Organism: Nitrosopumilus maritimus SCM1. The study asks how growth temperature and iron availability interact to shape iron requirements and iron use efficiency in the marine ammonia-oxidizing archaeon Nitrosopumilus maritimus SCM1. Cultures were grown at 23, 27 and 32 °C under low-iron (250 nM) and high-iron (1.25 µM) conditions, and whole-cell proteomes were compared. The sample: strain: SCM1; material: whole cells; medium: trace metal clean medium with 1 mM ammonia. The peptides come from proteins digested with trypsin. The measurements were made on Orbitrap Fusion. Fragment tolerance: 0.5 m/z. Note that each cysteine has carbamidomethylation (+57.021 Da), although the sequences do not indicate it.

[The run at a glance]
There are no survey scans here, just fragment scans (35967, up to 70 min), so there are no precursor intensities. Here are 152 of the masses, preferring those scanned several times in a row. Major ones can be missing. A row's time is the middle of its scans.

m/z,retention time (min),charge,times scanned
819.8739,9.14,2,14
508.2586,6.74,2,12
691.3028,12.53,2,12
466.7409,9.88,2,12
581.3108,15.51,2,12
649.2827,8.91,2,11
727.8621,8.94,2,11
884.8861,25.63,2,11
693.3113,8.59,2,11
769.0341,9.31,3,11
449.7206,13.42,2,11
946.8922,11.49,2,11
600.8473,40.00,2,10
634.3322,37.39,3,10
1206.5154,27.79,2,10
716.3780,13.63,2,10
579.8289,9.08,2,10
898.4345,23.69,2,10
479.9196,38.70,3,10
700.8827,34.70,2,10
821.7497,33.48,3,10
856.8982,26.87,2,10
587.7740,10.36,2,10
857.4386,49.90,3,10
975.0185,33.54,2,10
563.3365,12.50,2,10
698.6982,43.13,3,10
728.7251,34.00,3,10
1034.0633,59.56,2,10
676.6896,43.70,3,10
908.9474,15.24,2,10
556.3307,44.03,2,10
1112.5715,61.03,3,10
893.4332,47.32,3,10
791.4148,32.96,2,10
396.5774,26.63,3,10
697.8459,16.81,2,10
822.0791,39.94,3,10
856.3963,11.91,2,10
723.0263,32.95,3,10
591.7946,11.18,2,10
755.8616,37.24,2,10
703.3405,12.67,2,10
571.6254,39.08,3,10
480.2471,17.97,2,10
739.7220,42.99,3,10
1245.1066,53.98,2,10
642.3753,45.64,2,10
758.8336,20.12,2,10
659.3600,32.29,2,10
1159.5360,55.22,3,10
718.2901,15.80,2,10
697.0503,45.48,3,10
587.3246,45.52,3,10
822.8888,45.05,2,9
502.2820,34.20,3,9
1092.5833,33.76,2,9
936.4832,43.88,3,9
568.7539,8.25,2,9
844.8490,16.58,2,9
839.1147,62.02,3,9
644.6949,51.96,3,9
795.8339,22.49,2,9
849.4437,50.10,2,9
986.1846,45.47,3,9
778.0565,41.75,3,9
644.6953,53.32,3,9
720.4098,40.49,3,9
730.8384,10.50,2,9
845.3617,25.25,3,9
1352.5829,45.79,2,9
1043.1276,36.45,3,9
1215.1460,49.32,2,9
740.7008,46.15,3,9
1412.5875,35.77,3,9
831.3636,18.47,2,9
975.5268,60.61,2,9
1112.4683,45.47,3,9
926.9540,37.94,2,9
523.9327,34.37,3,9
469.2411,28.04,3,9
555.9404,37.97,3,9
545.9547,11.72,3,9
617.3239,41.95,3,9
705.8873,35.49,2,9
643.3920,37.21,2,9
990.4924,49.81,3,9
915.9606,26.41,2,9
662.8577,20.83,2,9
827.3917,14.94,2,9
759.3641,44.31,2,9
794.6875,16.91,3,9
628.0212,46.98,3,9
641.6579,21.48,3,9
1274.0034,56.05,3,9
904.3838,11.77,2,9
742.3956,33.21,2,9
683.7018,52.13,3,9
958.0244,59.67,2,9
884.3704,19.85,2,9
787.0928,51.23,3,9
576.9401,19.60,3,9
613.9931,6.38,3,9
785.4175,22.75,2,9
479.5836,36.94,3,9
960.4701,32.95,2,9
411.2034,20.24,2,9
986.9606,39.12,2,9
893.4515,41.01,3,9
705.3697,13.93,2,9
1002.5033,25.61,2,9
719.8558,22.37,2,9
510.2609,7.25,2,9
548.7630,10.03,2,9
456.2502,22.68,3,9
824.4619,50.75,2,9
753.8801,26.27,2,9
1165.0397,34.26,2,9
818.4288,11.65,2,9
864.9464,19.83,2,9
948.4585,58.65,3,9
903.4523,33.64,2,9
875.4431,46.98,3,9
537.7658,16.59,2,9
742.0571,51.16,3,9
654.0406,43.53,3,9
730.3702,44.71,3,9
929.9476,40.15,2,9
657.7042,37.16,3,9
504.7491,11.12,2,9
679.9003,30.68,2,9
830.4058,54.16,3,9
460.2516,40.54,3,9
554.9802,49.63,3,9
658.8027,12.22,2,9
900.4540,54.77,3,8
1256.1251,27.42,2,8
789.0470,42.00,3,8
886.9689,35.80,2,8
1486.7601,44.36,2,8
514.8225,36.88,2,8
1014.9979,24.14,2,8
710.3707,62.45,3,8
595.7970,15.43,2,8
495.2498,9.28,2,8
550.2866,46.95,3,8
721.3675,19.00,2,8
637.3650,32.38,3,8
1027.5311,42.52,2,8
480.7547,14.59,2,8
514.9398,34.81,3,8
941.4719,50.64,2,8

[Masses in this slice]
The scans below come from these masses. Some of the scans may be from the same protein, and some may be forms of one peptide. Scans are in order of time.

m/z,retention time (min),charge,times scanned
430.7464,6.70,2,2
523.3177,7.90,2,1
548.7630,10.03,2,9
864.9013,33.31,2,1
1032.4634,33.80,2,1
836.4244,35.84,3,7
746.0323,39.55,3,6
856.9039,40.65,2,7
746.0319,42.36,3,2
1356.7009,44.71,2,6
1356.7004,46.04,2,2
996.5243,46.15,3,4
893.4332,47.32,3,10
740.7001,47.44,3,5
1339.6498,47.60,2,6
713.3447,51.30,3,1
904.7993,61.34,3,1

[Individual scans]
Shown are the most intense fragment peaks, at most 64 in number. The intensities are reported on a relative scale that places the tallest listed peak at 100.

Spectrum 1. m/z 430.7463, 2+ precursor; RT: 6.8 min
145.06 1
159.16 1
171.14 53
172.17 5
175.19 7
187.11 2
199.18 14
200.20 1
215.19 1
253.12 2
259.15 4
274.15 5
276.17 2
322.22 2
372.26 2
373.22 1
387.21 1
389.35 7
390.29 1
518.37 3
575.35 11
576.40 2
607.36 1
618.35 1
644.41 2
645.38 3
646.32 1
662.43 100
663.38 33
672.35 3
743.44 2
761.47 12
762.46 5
Hits:
1. VVSGELTR	high, 99%
Source protein: Copper-containing nitrite reductase (Nmar_1354, A9A2L1)
Fragment assignments: 662.43 y_6, 171.14 a_2, 663.38 y_6 M+1, 199.18 b_2, 761.47 y_7, 575.35 y_5, 175.19 y_1, 389.35 y_3, 762.46 y_7 M+1, 259.15 y_2-NH3, 518.37 y_4, 645.38 y_6-NH3, 576.40 y_5 M+1, 644.41 y_6-H2O, 390.29 y_3 M+1, 646.32 y_6-NH3 M+1

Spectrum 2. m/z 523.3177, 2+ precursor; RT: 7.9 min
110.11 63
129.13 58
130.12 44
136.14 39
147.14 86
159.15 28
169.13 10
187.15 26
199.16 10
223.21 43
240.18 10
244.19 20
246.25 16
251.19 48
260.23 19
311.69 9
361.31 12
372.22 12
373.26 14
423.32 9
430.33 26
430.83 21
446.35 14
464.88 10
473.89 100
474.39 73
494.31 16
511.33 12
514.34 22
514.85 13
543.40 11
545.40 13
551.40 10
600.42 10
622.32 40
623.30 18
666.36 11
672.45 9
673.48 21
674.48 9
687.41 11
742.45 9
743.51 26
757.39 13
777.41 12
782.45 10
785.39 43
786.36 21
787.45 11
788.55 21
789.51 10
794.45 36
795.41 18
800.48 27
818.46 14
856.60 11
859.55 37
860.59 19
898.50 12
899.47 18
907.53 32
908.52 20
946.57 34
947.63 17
Hits:
1. VSADKVSIVK	high, 99%
Source protein: Copper-containing nitrite reductase (Nmar_1354, A9A2L1)
Fragment assignments: 473.89 y_9^2, 147.14 y_1, 129.13 y_1-H2O, 251.19 b_5^2, 859.55 y_8, 946.57 y_9, 159.15 a_2, 800.48 b_8, 187.15 b_2, 430.33 y_8^2, 514.34 parent-H2O^2, 673.48 y_6, 788.55 y_7, 860.59 y_8 M+1, 899.47 b_9, 947.63 y_9 M+1, 246.25 y_2, 446.35 y_4, 373.26 b_4, 545.40 y_5, 687.41 b_7, 600.42 b_6, 240.18 b_3-H2O, 789.51 y_7 M+1, 169.13 b_2-H2O, 782.45 b_8-H2O, 674.48 y_6 M+1

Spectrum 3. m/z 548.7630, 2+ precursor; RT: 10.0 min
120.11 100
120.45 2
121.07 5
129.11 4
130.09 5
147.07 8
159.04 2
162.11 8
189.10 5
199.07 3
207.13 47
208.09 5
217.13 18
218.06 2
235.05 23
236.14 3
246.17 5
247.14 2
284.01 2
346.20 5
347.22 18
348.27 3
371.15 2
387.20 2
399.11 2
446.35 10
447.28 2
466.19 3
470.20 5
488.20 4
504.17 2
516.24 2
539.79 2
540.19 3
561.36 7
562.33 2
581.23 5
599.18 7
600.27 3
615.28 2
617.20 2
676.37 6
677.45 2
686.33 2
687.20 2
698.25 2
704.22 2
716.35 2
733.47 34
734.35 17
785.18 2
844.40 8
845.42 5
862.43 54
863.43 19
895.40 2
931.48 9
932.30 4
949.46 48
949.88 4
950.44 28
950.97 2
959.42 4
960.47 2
Hits:
1. FSEGDDVTVK	high, 99%
Source protein: Copper-containing nitrite reductase (Nmar_1354, A9A2L1)
Fragment assignments: 862.43 y_8, 949.46 y_9, 207.13 a_2, 733.47 y_7, 950.44 b_9, 235.05 b_2, 863.43 y_8 M+1, 347.22 y_3, 217.13 b_2-H2O, 734.35 y_7 M+1, 446.35 y_4, 931.48 y_9-H2O, 147.07 y_1, 844.40 y_8-H2O, 561.36 y_5, 676.37 y_6, 246.17 y_2, 346.20 b_3-H2O, 130.09 y_1-NH3, 129.11 y_1-H2O, 932.30 y_9-H2O M+1, 677.45 y_6 M+1, 539.79 parent-H2O^2, 562.33 y_5 M+1, 447.28 y_4 M+1

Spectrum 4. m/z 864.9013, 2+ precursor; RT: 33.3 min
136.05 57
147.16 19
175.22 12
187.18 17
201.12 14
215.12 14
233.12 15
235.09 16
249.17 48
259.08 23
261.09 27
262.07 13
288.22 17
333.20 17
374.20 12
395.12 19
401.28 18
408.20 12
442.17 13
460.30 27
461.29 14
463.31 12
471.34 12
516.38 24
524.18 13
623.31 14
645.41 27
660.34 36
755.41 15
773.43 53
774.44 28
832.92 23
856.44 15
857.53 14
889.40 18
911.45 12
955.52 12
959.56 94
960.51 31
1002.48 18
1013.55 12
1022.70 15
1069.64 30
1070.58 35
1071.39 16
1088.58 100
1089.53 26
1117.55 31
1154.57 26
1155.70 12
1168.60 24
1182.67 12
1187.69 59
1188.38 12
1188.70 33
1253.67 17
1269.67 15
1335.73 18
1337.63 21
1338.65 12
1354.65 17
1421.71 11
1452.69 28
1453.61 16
Hits:
1. GSYSM[+15.9949]VEWQEDLIR	high, 99%
Source protein: Copper-containing nitrite reductase (Nmar_1354, A9A2L1)
Fragment assignments: 1088.58 y_8, 959.56 y_7, 1187.69 y_9, 136.05 Y immonium, 773.43 y_6, 960.51 y_7 M+1, 774.44 y_6 M+1, 645.41 y_5, 1089.53 y_8 M+1, 516.38 y_4, 395.12 b_4, 401.28 y_3, 288.22 y_2, 755.41 y_6-H2O, 623.31 b_6-H2O, 524.18 b_5-H2O, 175.22 y_1, 1421.71 y_11

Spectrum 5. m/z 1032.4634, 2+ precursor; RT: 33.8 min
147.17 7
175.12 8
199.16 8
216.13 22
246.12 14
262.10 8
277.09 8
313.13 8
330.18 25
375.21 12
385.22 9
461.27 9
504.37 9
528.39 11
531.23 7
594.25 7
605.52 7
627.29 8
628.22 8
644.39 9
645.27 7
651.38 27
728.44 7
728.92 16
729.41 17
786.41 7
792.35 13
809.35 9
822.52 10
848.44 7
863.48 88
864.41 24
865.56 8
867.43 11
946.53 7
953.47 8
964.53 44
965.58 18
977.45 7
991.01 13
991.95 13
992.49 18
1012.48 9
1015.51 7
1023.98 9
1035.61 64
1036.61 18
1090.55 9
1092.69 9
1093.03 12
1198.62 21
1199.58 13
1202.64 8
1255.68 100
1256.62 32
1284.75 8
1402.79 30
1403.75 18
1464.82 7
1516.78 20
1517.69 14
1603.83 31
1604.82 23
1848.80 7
Hits:
1. SQNMSNFGYATPDFEISR	high, 99%
Source protein: Probable cobyric acid synthase (cobQ, A9A602)
Fragment assignments: 1255.68 y_11, 863.48 y_7, 1035.61 y_9, 964.53 y_8, 1256.62 y_11 M+1, 1603.83 y_14, 1402.79 y_12, 651.38 y_5, 330.18 b_3, 864.41 y_7 M+1, 1604.82 y_14 M+1, 216.13 b_2, 1198.62 y_10, 1516.78 y_13, 965.58 y_8 M+1, 1036.61 y_9 M+1, 1403.75 y_12 M+1, 1517.69 y_13 M+1, 792.35 b_7-NH3, 1199.58 y_10 M+1, 375.21 y_3, 809.35 b_7, 1012.48 b_9-NH3, 504.37 y_4, 644.39 b_6-H2O, 461.27 b_4, 313.13 b_3-NH3, 262.10 y_2, 199.16 b_2-NH3, 175.12 y_1, 531.23 b_5-NH3, 848.44 b_8-H2O, 1848.80 y_16, 946.53 y_8-H2O

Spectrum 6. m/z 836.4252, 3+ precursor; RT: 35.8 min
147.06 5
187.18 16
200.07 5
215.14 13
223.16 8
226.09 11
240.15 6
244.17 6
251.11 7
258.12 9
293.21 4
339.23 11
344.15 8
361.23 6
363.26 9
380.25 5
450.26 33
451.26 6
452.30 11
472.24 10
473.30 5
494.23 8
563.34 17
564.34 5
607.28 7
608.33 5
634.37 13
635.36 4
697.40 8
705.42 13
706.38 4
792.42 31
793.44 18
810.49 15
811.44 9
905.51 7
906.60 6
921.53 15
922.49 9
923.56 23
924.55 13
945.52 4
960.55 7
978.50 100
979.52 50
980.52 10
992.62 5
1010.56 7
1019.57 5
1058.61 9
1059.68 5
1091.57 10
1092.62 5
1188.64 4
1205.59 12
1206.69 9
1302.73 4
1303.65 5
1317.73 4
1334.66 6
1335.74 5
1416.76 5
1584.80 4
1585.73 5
Hits:
1. TLEQPQLISYENLGESAAISSEK	high, 99%
Source protein: Copper-containing nitrite reductase (Nmar_1354, A9A2L1)
Fragment assignments: 978.50 y_10, 979.52 y_10 M+1, 450.26 y_4, 792.42 y_8, 923.56 b_8, 563.34 y_5, 187.18 a_2, 810.49 b_7, 921.53 y_9, 215.14 b_2, 634.37 y_6, 705.42 y_7, 924.55 b_8 M+1, 1205.59 y_12, 472.24 b_4, 1091.57 y_11, 922.49 y_9 M+1, 363.26 y_3, 258.12 y_2-H2O, 811.44 b_7 M+1, 1206.69 y_12 M+1, 344.15 b_3, 697.40 b_6, 1010.56 b_9, 905.51 b_8-H2O, 960.55 y_10-H2O, 1334.66 y_13, 451.26 y_4 M+1, 1092.62 y_11 M+1, 1335.74 y_13 M+1, 147.06 y_1, 992.62 b_9-H2O, 1416.76 b_12, 564.34 y_5 M+1, 1302.73 b_11, 635.36 y_6 M+1, 1188.64 y_12-NH3, 706.38 y_7 M+1, 1584.80 y_15, 1317.73 y_13-NH3

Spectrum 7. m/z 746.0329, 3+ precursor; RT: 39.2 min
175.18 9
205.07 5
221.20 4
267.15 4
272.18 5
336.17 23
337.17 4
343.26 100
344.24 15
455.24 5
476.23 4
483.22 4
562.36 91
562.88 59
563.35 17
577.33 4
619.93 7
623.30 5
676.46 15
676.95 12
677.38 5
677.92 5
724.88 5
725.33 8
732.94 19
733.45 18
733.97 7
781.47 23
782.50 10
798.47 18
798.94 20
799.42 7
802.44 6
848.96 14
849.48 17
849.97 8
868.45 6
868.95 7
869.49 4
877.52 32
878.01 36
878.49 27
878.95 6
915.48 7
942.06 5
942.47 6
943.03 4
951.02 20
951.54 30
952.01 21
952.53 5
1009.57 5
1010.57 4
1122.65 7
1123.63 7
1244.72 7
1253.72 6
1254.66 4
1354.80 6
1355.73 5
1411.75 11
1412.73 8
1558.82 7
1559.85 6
Hits:
1. M[+15.9949]GMFGTMIIDPAIRPMDPAR	fairly high, 85%
2. MGM[+15.9949]FGTMIIDPAIRPMDPAR	very low, 10%
Same sequence; the site is what is uncertain.
Source protein: Copper-containing nitrite reductase (Nmar_1354, A9A2L1)
Fragment assignments for the leading candidate: 343.26 y_3, 562.36 y_10^2, 877.52 y_16^2, 336.17 b_3, 951.02 y_17^2, 732.94 y_13^2, 798.47 y_14^2, 676.46 y_12^2, 848.96 y_15^2, 175.18 y_1, 619.93 y_11^2, 1123.63 y_10, 455.24 a_4, 205.07 b_2, 1009.57 y_9-NH3, 623.30 b_6-H2O, 942.06 y_17-H2O^2, 483.22 b_4, 1010.57 y_9-NH3 M+1

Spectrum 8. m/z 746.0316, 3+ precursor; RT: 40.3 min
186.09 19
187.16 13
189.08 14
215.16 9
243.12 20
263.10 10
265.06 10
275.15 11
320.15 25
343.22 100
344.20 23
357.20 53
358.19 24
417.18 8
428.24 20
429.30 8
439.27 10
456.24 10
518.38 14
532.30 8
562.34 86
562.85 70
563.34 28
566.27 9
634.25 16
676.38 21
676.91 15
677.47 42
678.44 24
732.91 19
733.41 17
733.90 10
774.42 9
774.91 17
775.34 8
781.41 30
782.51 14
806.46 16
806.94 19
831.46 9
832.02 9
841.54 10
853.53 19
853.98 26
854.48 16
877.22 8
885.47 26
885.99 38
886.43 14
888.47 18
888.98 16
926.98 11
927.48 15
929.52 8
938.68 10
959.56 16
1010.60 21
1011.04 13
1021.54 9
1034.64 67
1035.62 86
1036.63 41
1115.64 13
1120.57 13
The same precursor as scan 7. A modification may sit on another residue here, which would move the fragments between the two sites. The peaks in common include that scan's y_3, y_10^2, y_12^2 and y_13^2.
Hits:
1. MGMFGTM[+15.9949]IIDPAIRPMDPAR	fairly high, 90%
Source protein: Copper-containing nitrite reductase (Nmar_1354, A9A2L1)
Fragment assignments: 343.22 y_3, 562.34 y_10^2, 885.47 b_8 or y_16^2, 320.15 b_3, 676.38 y_12^2, 732.91 y_13^2, 806.46 y_14^2, 189.08 b_2

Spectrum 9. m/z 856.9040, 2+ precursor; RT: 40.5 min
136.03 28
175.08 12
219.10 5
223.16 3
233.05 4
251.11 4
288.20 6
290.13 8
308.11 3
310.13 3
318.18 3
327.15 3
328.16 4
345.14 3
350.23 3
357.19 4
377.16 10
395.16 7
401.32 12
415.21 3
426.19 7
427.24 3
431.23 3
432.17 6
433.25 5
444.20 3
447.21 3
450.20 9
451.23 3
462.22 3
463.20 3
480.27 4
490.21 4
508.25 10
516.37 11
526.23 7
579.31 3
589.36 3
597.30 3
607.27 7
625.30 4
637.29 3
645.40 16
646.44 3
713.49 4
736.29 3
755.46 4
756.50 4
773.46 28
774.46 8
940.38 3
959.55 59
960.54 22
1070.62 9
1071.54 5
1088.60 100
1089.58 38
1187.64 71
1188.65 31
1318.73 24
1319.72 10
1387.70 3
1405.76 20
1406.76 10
Against scan 4, this peptide measures about 15.99 Da lighter. Recurring here: scan 4's y_2, y_3, y_4, y_5, y_6, y_7, y_8 and y_9. Moved by the same mass: that scan's y_11 to 1405.76.
Hits:
1. GSYSMVEWQEDLIR	high, 99%
Source protein: Copper-containing nitrite reductase (Nmar_1354, A9A2L1)
Fragment assignments: 1088.60 y_8, 1187.64 y_9, 959.55 y_7, 1089.58 y_8 M+1, 1188.65 y_9 M+1, 136.03 Y immonium, 773.46 y_6, 1318.73 y_10, 960.54 y_7 M+1, 1405.76 y_11, 645.40 y_5, 175.08 y_1, 401.32 y_3, 516.37 y_4, 1406.76 y_11 M+1, 377.16 b_4-H2O, 1319.72 y_10 M+1, 508.25 b_5-H2O, 1070.62 y_8-H2O, 774.46 y_6 M+1, 290.13 b_3-H2O, 607.27 b_6-H2O, 526.23 b_5, 395.16 b_4, 288.20 y_2, 756.50 y_6-NH3, 625.30 b_6, 480.27 y_7^2, 755.46 y_6-H2O, 597.30 a_6, 940.38 b_8, 1387.70 y_11-H2O, 308.11 b_3, 646.44 y_5 M+1, 736.29 b_7-H2O

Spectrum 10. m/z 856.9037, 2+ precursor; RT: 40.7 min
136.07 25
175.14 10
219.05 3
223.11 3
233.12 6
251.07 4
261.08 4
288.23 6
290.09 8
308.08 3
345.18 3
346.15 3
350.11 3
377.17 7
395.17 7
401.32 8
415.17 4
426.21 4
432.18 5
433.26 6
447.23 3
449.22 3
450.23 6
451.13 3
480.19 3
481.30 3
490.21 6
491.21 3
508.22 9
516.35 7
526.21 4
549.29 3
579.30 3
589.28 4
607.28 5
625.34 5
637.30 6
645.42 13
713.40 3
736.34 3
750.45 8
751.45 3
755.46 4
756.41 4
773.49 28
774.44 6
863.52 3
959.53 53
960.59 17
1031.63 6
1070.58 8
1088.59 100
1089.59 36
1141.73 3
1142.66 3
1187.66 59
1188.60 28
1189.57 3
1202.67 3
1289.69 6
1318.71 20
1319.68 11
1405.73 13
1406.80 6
Same precursor as scan 9 and at about the same time. The peaks in common include that scan's y_4, y_5, y_6, y_7, y_8, y_9, y_10 and y_11.
Hits:
1. GSYSMVEWQEDLIR	high, 99%
Source protein: Copper-containing nitrite reductase (Nmar_1354, A9A2L1)
Fragment assignments: 1088.59 y_8, 1187.66 y_9, 959.53 y_7, 1089.59 y_8 M+1, 773.49 y_6, 1188.60 y_9 M+1, 136.07 Y immonium, 1318.71 y_10, 960.59 y_7 M+1, 645.42 y_5, 1405.73 y_11, 1319.68 y_10 M+1, 175.14 y_1, 508.22 b_5-H2O, 1070.58 y_8-H2O, 290.09 b_3-H2O, 401.32 y_3, 377.17 b_4-H2O, 516.35 y_4, 395.17 b_4, 288.23 y_2, 1406.80 y_11 M+1, 774.44 y_6 M+1, 607.28 b_6-H2O, 625.34 b_6, 526.21 b_5, 755.46 y_6-H2O, 736.34 b_7-H2O, 308.08 b_3

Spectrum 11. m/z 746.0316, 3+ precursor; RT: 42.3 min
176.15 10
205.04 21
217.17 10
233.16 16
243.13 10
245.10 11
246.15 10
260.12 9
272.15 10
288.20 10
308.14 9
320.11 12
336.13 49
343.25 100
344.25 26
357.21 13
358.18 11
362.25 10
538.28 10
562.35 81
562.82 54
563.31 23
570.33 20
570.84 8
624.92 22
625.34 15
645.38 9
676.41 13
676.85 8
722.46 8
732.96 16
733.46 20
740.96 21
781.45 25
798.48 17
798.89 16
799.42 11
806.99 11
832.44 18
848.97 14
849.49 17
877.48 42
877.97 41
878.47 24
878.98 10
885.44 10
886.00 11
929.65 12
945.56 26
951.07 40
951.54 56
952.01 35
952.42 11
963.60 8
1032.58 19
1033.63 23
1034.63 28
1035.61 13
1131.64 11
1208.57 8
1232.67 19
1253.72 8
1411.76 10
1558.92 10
The same precursor as scan 8, but 2 min later. A modification may sit on another residue here, which would move the fragments between the two sites. Recurring here: scan 8's y_3, y_10^2, y_12^2 and y_13^2.
Hits:
1. M[+15.9949]GMFGTMIIDPAIRPMDPAR	fairly high, 85%
2. MGM[+15.9949]FGTMIIDPAIRPMDPAR	very low, 15%
Same sequence; the site is what is uncertain.
Source protein: Copper-containing nitrite reductase (Nmar_1354, A9A2L1)
Fragment assignments for the leading candidate: 343.25 y_3, 562.35 y_10^2, 336.13 b_3, 877.48 y_16^2, 951.07 y_17^2, 205.04 b_2, 798.48 y_14^2, 732.96 y_13^2, 848.97 y_15^2, 676.41 y_12^2, 885.44 b_8, 308.14 a_3

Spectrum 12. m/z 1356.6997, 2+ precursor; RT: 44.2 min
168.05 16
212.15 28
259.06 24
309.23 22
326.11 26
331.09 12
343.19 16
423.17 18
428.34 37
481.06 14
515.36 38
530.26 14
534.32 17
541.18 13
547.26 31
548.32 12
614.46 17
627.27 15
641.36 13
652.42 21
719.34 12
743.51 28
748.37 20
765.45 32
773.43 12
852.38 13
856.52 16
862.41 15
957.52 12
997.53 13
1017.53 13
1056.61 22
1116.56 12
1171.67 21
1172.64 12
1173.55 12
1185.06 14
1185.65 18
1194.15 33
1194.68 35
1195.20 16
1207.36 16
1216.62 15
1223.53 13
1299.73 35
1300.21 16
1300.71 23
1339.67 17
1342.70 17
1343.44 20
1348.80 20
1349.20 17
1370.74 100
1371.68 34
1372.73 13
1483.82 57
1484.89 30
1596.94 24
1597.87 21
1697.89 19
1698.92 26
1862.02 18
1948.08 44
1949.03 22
Hits:
1. NPNPQTLSYTLIAQDAEIEVSPGVR	high, 99%
Source protein: Copper-containing nitrite reductase (Nmar_1354, A9A2L1)
Fragment assignments: 1370.74 y_13, 1483.82 y_14, 1948.08 y_18, 515.36 y_5, 428.34 y_4, 1299.73 y_12, 1371.68 y_13 M+1, 1194.15 y_22^2, 765.45 b_7, 1484.89 y_14 M+1, 743.51 y_7, 212.15 b_2, 326.11 b_3, 1596.94 y_15, 1949.03 y_18 M+1, 1056.61 y_10, 309.23 b_3-NH3, 1171.67 y_11, 1597.87 y_15 M+1, 652.42 b_6, 748.37 b_7-NH3, 1697.89 y_16, 423.17 b_4, 534.32 b_5-NH3, 1342.70 b_12, 614.46 y_6, 856.52 y_8, 641.36 y_12-H2O^2, 852.38 b_8, 997.53 b_9-H2O, 1172.64 y_11 M+1, 1116.56 b_10

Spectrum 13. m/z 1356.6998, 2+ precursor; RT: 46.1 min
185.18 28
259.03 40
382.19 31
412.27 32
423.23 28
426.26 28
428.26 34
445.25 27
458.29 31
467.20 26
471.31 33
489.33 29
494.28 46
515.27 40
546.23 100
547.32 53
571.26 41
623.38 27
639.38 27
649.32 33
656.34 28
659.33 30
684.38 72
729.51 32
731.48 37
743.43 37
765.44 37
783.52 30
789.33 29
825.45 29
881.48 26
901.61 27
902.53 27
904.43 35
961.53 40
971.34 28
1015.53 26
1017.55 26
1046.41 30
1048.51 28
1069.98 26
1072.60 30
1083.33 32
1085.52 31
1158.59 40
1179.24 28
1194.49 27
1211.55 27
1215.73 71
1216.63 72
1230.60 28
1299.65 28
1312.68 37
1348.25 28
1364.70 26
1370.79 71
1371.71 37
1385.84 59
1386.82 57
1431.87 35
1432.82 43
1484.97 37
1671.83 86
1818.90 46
The same precursor as scan 12, but 2 min later. Recurring here: scan 12's b_4, b_7, y_4, y_5, y_7, y_12, y_13 and y_22^2.
Hits:
1. NPNPQTLSYTLIAQDAEIEVSPGVR	fairly high, 90%
Source protein: Copper-containing nitrite reductase (Nmar_1354, A9A2L1)
Fragment assignments: 1370.79 y_13, 515.27 y_5, 765.44 b_7, 1371.71 y_13 M+1, 743.43 y_7, 428.26 y_4, 1072.60 y_20-H2O^2, 423.23 b_4, 1299.65 y_12, 1211.55 b_11-H2O, 1194.49 y_22^2, 1015.53 b_9

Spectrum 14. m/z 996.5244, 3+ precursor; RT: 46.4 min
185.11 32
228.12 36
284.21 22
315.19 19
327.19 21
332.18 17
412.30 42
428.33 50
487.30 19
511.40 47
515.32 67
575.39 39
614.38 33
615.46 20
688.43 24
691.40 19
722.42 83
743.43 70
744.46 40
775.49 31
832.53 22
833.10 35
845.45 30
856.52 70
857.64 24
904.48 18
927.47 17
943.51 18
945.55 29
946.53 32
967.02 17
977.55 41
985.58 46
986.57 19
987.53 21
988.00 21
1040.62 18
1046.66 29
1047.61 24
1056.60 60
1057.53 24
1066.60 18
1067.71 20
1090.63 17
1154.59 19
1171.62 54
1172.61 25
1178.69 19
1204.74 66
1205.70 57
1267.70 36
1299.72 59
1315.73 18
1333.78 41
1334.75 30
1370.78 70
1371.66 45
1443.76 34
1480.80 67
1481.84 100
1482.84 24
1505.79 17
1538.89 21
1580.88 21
Compared with scan 13, the neutral mass is about 275.17 Da heavier. The peaks in common include scan 13's y_4, y_5, y_7, y_12 and y_13. Shifted by that mass: scan 13's b_7 to 1040.62 (b_9 here).
Hits:
1. FKNPNPQTLSYTLIAQDAEIEVSPGVR	high, 99%
Source protein: Copper-containing nitrite reductase (Nmar_1354, A9A2L1)
Fragment assignments: 743.43 y_7, 1370.78 y_13, 856.52 y_8, 515.32 y_5, 1056.60 y_10, 1299.72 y_12, 1171.62 y_11, 428.33 y_4, 985.58 y_9, 1371.66 y_13 M+1, 744.46 y_7 M+1, 614.38 y_6, 845.45 b_15^2, 1172.61 y_11 M+1, 857.64 y_8 M+1, 1057.53 y_10 M+1, 1154.59 y_11-NH3, 986.57 y_9 M+1, 1178.69 b_21-H2O^2, 487.30 b_4, 1066.60 b_19^2, 1040.62 b_9, 927.47 b_8

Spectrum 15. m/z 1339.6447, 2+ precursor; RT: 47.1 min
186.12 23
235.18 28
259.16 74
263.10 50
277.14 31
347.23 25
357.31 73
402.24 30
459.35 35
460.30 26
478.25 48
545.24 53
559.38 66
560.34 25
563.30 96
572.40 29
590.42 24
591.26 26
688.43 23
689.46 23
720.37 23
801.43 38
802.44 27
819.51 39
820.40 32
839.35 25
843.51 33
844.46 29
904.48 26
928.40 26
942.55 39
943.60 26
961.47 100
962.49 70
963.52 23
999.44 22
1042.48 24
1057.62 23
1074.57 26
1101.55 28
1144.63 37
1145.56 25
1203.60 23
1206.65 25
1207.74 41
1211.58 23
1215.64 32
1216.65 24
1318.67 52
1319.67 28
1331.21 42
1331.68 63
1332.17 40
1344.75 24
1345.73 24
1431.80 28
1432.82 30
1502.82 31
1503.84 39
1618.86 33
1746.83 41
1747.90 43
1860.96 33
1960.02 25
Hits:
1. GSMAMIEVLEDASSLSDVQRPSNNK	high, 99%
Source protein: Copper-containing nitrite reductase (Nmar_1354, A9A2L1)
Fragment assignments: 563.30 a_6, 357.31 y_3-H2O, 559.38 y_5, 478.25 b_5, 1747.90 y_16 M+1, 1746.83 y_16, 942.55 y_8, 819.51 b_8, 801.43 b_8-H2O, 1144.63 y_10, 843.51 y_7, 1502.82 y_14, 1432.82 y_13 M+1, 1431.80 y_13, 1101.55 y_20^2, 943.60 y_8 M+1, 591.26 b_6, 904.48 a_9, 347.23 b_4, 1145.56 y_10 M+1, 560.34 y_5 M+1, 1345.73 y_12 M+1, 1344.75 y_12, 720.37 b_7, 1057.62 y_9

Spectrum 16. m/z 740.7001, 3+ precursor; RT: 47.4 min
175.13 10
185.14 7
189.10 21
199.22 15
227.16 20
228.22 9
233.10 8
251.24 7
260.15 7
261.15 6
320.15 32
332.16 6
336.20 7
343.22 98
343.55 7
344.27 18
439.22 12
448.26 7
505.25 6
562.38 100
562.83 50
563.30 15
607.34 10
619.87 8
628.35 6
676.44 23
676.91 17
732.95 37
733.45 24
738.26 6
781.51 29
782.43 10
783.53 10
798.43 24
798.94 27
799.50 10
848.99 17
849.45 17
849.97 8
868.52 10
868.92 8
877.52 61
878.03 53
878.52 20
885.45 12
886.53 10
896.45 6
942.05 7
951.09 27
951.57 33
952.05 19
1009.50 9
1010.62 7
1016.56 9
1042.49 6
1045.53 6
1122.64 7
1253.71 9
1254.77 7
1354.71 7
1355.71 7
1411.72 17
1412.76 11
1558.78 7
Relative to scan 8, the neutral mass is about 15.99 Da lighter. Recurring here: scan 8's b_2, b_3, y_3, y_10^2, y_12^2 and y_13^2. Shifted by that mass, divided by the ion's charge: scan 8's y_14^2 to 798.43.
Hits:
1. MGMFGTMIIDPAIRPMDPAR	high, 99%
Source protein: Copper-containing nitrite reductase (Nmar_1354, A9A2L1)
Fragment assignments: 562.38 y_10^2, 343.22 y_3, 877.52 y_16^2, 732.95 y_13^2, 320.15 b_3, 951.09 y_17^2, 798.43 y_14^2, 676.44 y_12^2, 189.10 b_2, 848.99 y_15^2, 439.22 a_4, 607.34 b_6-H2O, 868.52 y_16-H2O^2, 175.13 y_1, 1016.56 y_18^2, 1009.50 y_9-NH3, 619.87 y_11^2, 942.05 y_17-H2O^2, 738.26 b_7-H2O

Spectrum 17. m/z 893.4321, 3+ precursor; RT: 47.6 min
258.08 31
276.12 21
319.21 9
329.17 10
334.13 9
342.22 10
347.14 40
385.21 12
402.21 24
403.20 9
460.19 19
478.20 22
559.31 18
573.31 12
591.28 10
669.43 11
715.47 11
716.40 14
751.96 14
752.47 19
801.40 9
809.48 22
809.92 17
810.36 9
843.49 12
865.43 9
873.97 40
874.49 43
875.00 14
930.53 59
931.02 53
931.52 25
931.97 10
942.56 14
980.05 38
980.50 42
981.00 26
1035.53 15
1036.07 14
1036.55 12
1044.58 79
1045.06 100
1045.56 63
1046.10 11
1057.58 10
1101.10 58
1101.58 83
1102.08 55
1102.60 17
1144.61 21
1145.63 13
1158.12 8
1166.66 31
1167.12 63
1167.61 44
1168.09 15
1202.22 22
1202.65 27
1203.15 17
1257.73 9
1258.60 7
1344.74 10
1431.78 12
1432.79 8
Same neutral mass as scan 15, at another charge and at about the same time. Recurring here: scan 15's y_5, y_7, y_8, y_9, y_10, y_12, y_13 and y_20^2.
Hits:
1. GSMAMIEVLEDASSLSDVQRPSNNK	high, 99%
Source protein: Copper-containing nitrite reductase (Nmar_1354, A9A2L1)
Fragment assignments: 1044.58 y_19^2, 930.53 y_17^2, 1101.10 y_20^2, 347.14 b_4, 873.97 y_16^2, 980.05 y_18^2, 258.08 b_3-H2O, 1166.66 y_21^2, 478.20 b_5, 1202.22 y_22^2, 809.48 y_15^2, 276.12 b_3, 1144.61 y_10, 460.19 b_5-H2O, 559.31 y_5, 1035.53 y_19-H2O^2, 942.56 y_8, 751.96 y_14^2, 716.40 y_13^2, 1145.63 y_10 M+1, 843.49 y_7, 1431.78 y_13, 715.47 y_6, 591.28 b_6, 1057.58 y_9, 1344.74 y_12, 329.17 b_4-H2O, 1257.73 y_11, 801.40 b_8-H2O, 319.21 a_4, 1432.79 y_13 M+1, 1258.60 y_11 M+1

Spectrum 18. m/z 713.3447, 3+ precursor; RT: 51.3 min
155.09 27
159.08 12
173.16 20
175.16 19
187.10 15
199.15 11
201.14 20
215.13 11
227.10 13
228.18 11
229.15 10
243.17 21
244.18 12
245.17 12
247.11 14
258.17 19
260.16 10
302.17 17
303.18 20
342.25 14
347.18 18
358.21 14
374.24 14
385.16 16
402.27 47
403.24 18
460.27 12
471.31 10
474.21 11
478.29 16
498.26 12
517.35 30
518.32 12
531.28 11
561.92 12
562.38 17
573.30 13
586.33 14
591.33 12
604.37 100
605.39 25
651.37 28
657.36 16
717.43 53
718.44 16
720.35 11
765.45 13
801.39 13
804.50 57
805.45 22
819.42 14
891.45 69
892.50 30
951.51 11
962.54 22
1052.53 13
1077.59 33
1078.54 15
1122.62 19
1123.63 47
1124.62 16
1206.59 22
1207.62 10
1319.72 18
Against scan 17, this peptide measures about 540.26 Da lighter. Recurring here: scan 17's b_4, b_5 and b_6. Moved by the same mass: scan 17's y_6 to 175.16 (y_1 here), y_7 to 303.18 (y_2 here), y_8 to 402.27 (y_3 here), y_9 to 517.35 (y_4 here), y_10 to 604.37 (y_5 here).
Hits:
1. GSMAMIEVLEDASSLSDVQR	high, 99%
Source protein: Copper-containing nitrite reductase (Nmar_1354, A9A2L1)
Fragment assignments: 604.37 y_5, 891.45 y_8, 804.50 y_7, 717.43 y_6, 402.27 y_3, 1077.59 y_10, 517.35 y_4, 892.50 y_8 M+1, 605.39 y_5 M+1, 805.45 y_7 M+1, 962.54 y_9, 1206.59 y_11, 303.18 y_2, 175.16 y_1, 258.17 b_3-H2O, 1319.72 y_12, 347.18 b_4, 403.24 y_3 M+1, 478.29 b_5, 718.44 y_6 M+1, 1078.54 y_10 M+1, 819.42 b_8, 586.33 y_5-H2O, 801.39 b_8-H2O, 573.30 b_6-H2O, 518.32 y_4 M+1, 460.27 b_5-H2O, 591.33 b_6, 720.35 b_7, 531.28 b_10^2, 1207.62 y_11 M+1

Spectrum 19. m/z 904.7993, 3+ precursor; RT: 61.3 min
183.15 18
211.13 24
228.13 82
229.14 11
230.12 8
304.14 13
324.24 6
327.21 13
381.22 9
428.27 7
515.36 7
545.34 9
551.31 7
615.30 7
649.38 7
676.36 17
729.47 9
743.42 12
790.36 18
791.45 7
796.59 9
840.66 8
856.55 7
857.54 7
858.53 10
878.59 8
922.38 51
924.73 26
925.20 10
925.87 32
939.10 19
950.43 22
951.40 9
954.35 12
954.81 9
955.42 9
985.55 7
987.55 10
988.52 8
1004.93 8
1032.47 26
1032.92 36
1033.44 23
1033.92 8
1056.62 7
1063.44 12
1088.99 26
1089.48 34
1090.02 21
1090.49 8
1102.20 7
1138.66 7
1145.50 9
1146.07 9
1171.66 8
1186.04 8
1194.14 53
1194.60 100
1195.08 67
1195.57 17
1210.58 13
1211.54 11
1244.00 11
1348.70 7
Same neutral mass as scan 12, at another charge, but 17 min later. Shared peaks include scan 12's y_4, y_5, y_7, y_8, y_10, y_11 and y_22^2.
Hits:
1. NPNPQTLSYTLIAQDAEIEVSPGVR	fairly high, 90%
Source protein: Copper-containing nitrite reductase (Nmar_1354, A9A2L1)
Fragment assignments: 1194.60 y_22^2, 743.42 y_7, 987.55 a_9, 1145.50 y_21^2, 1171.66 y_11, 840.66 y_16-H2O^2, 615.30 b_11^2, 1056.62 y_10, 856.55 y_8, 515.36 y_5, 551.31 b_5, 428.27 y_4

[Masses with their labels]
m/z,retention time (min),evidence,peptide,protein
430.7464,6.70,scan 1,VVSGELTR,Copper-containing nitrite reductase (A9A2L1)
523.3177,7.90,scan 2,VSADKVSIVK,Copper-containing nitrite reductase (A9A2L1)
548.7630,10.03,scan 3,FSEGDDVTVK,Copper-containing nitrite reductase (A9A2L1)
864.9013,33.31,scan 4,GSYSM[+15.9949]VEWQEDLIR,Copper-containing nitrite reductase (A9A2L1)
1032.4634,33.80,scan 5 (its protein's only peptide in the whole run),SQNMSNFGYATPDFEISR,cobQ (rests on one peptide)
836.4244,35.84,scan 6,TLEQPQLISYENLGESAAISSEK,Copper-containing nitrite reductase (A9A2L1)
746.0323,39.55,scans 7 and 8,MGMFGTM[+15.9949]IIDPAIRPMDPAR,Copper-containing nitrite reductase (A9A2L1)
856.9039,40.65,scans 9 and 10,GSYSMVEWQEDLIR,Copper-containing nitrite reductase (A9A2L1)
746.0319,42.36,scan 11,M[+15.9949]GMFGTMIIDPAIRPMDPAR (site uncertain),Copper-containing nitrite reductase (A9A2L1)
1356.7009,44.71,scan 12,NPNPQTLSYTLIAQDAEIEVSPGVR,Copper-containing nitrite reductase (A9A2L1)
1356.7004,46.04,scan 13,NPNPQTLSYTLIAQDAEIEVSPGVR,Copper-containing nitrite reductase (A9A2L1)
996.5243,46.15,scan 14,FKNPNPQTLSYTLIAQDAEIEVSPGVR,Copper-containing nitrite reductase (A9A2L1)
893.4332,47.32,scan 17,GSMAMIEVLEDASSLSDVQRPSNNK,Copper-containing nitrite reductase (A9A2L1)
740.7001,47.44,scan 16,MGMFGTMIIDPAIRPMDPAR,Copper-containing nitrite reductase (A9A2L1)
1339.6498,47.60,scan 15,GSMAMIEVLEDASSLSDVQRPSNNK,Copper-containing nitrite reductase (A9A2L1)
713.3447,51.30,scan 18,GSMAMIEVLEDASSLSDVQR,Copper-containing nitrite reductase (A9A2L1)
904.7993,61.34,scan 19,NPNPQTLSYTLIAQDAEIEVSPGVR,Copper-containing nitrite reductase (A9A2L1)

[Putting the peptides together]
- Scans 1, 2, 3, 4, 6, 7, 8, 9, 10, 11, 12, 13, 14, 15, 16, 17, 18 and 19: 10 peptides of Copper-containing nitrite reductase (Nmar_1354, A9A2L1). These scans cover residues 44-70, 87-96, 157-176, 214-221 and 292-363 of its 444 residues.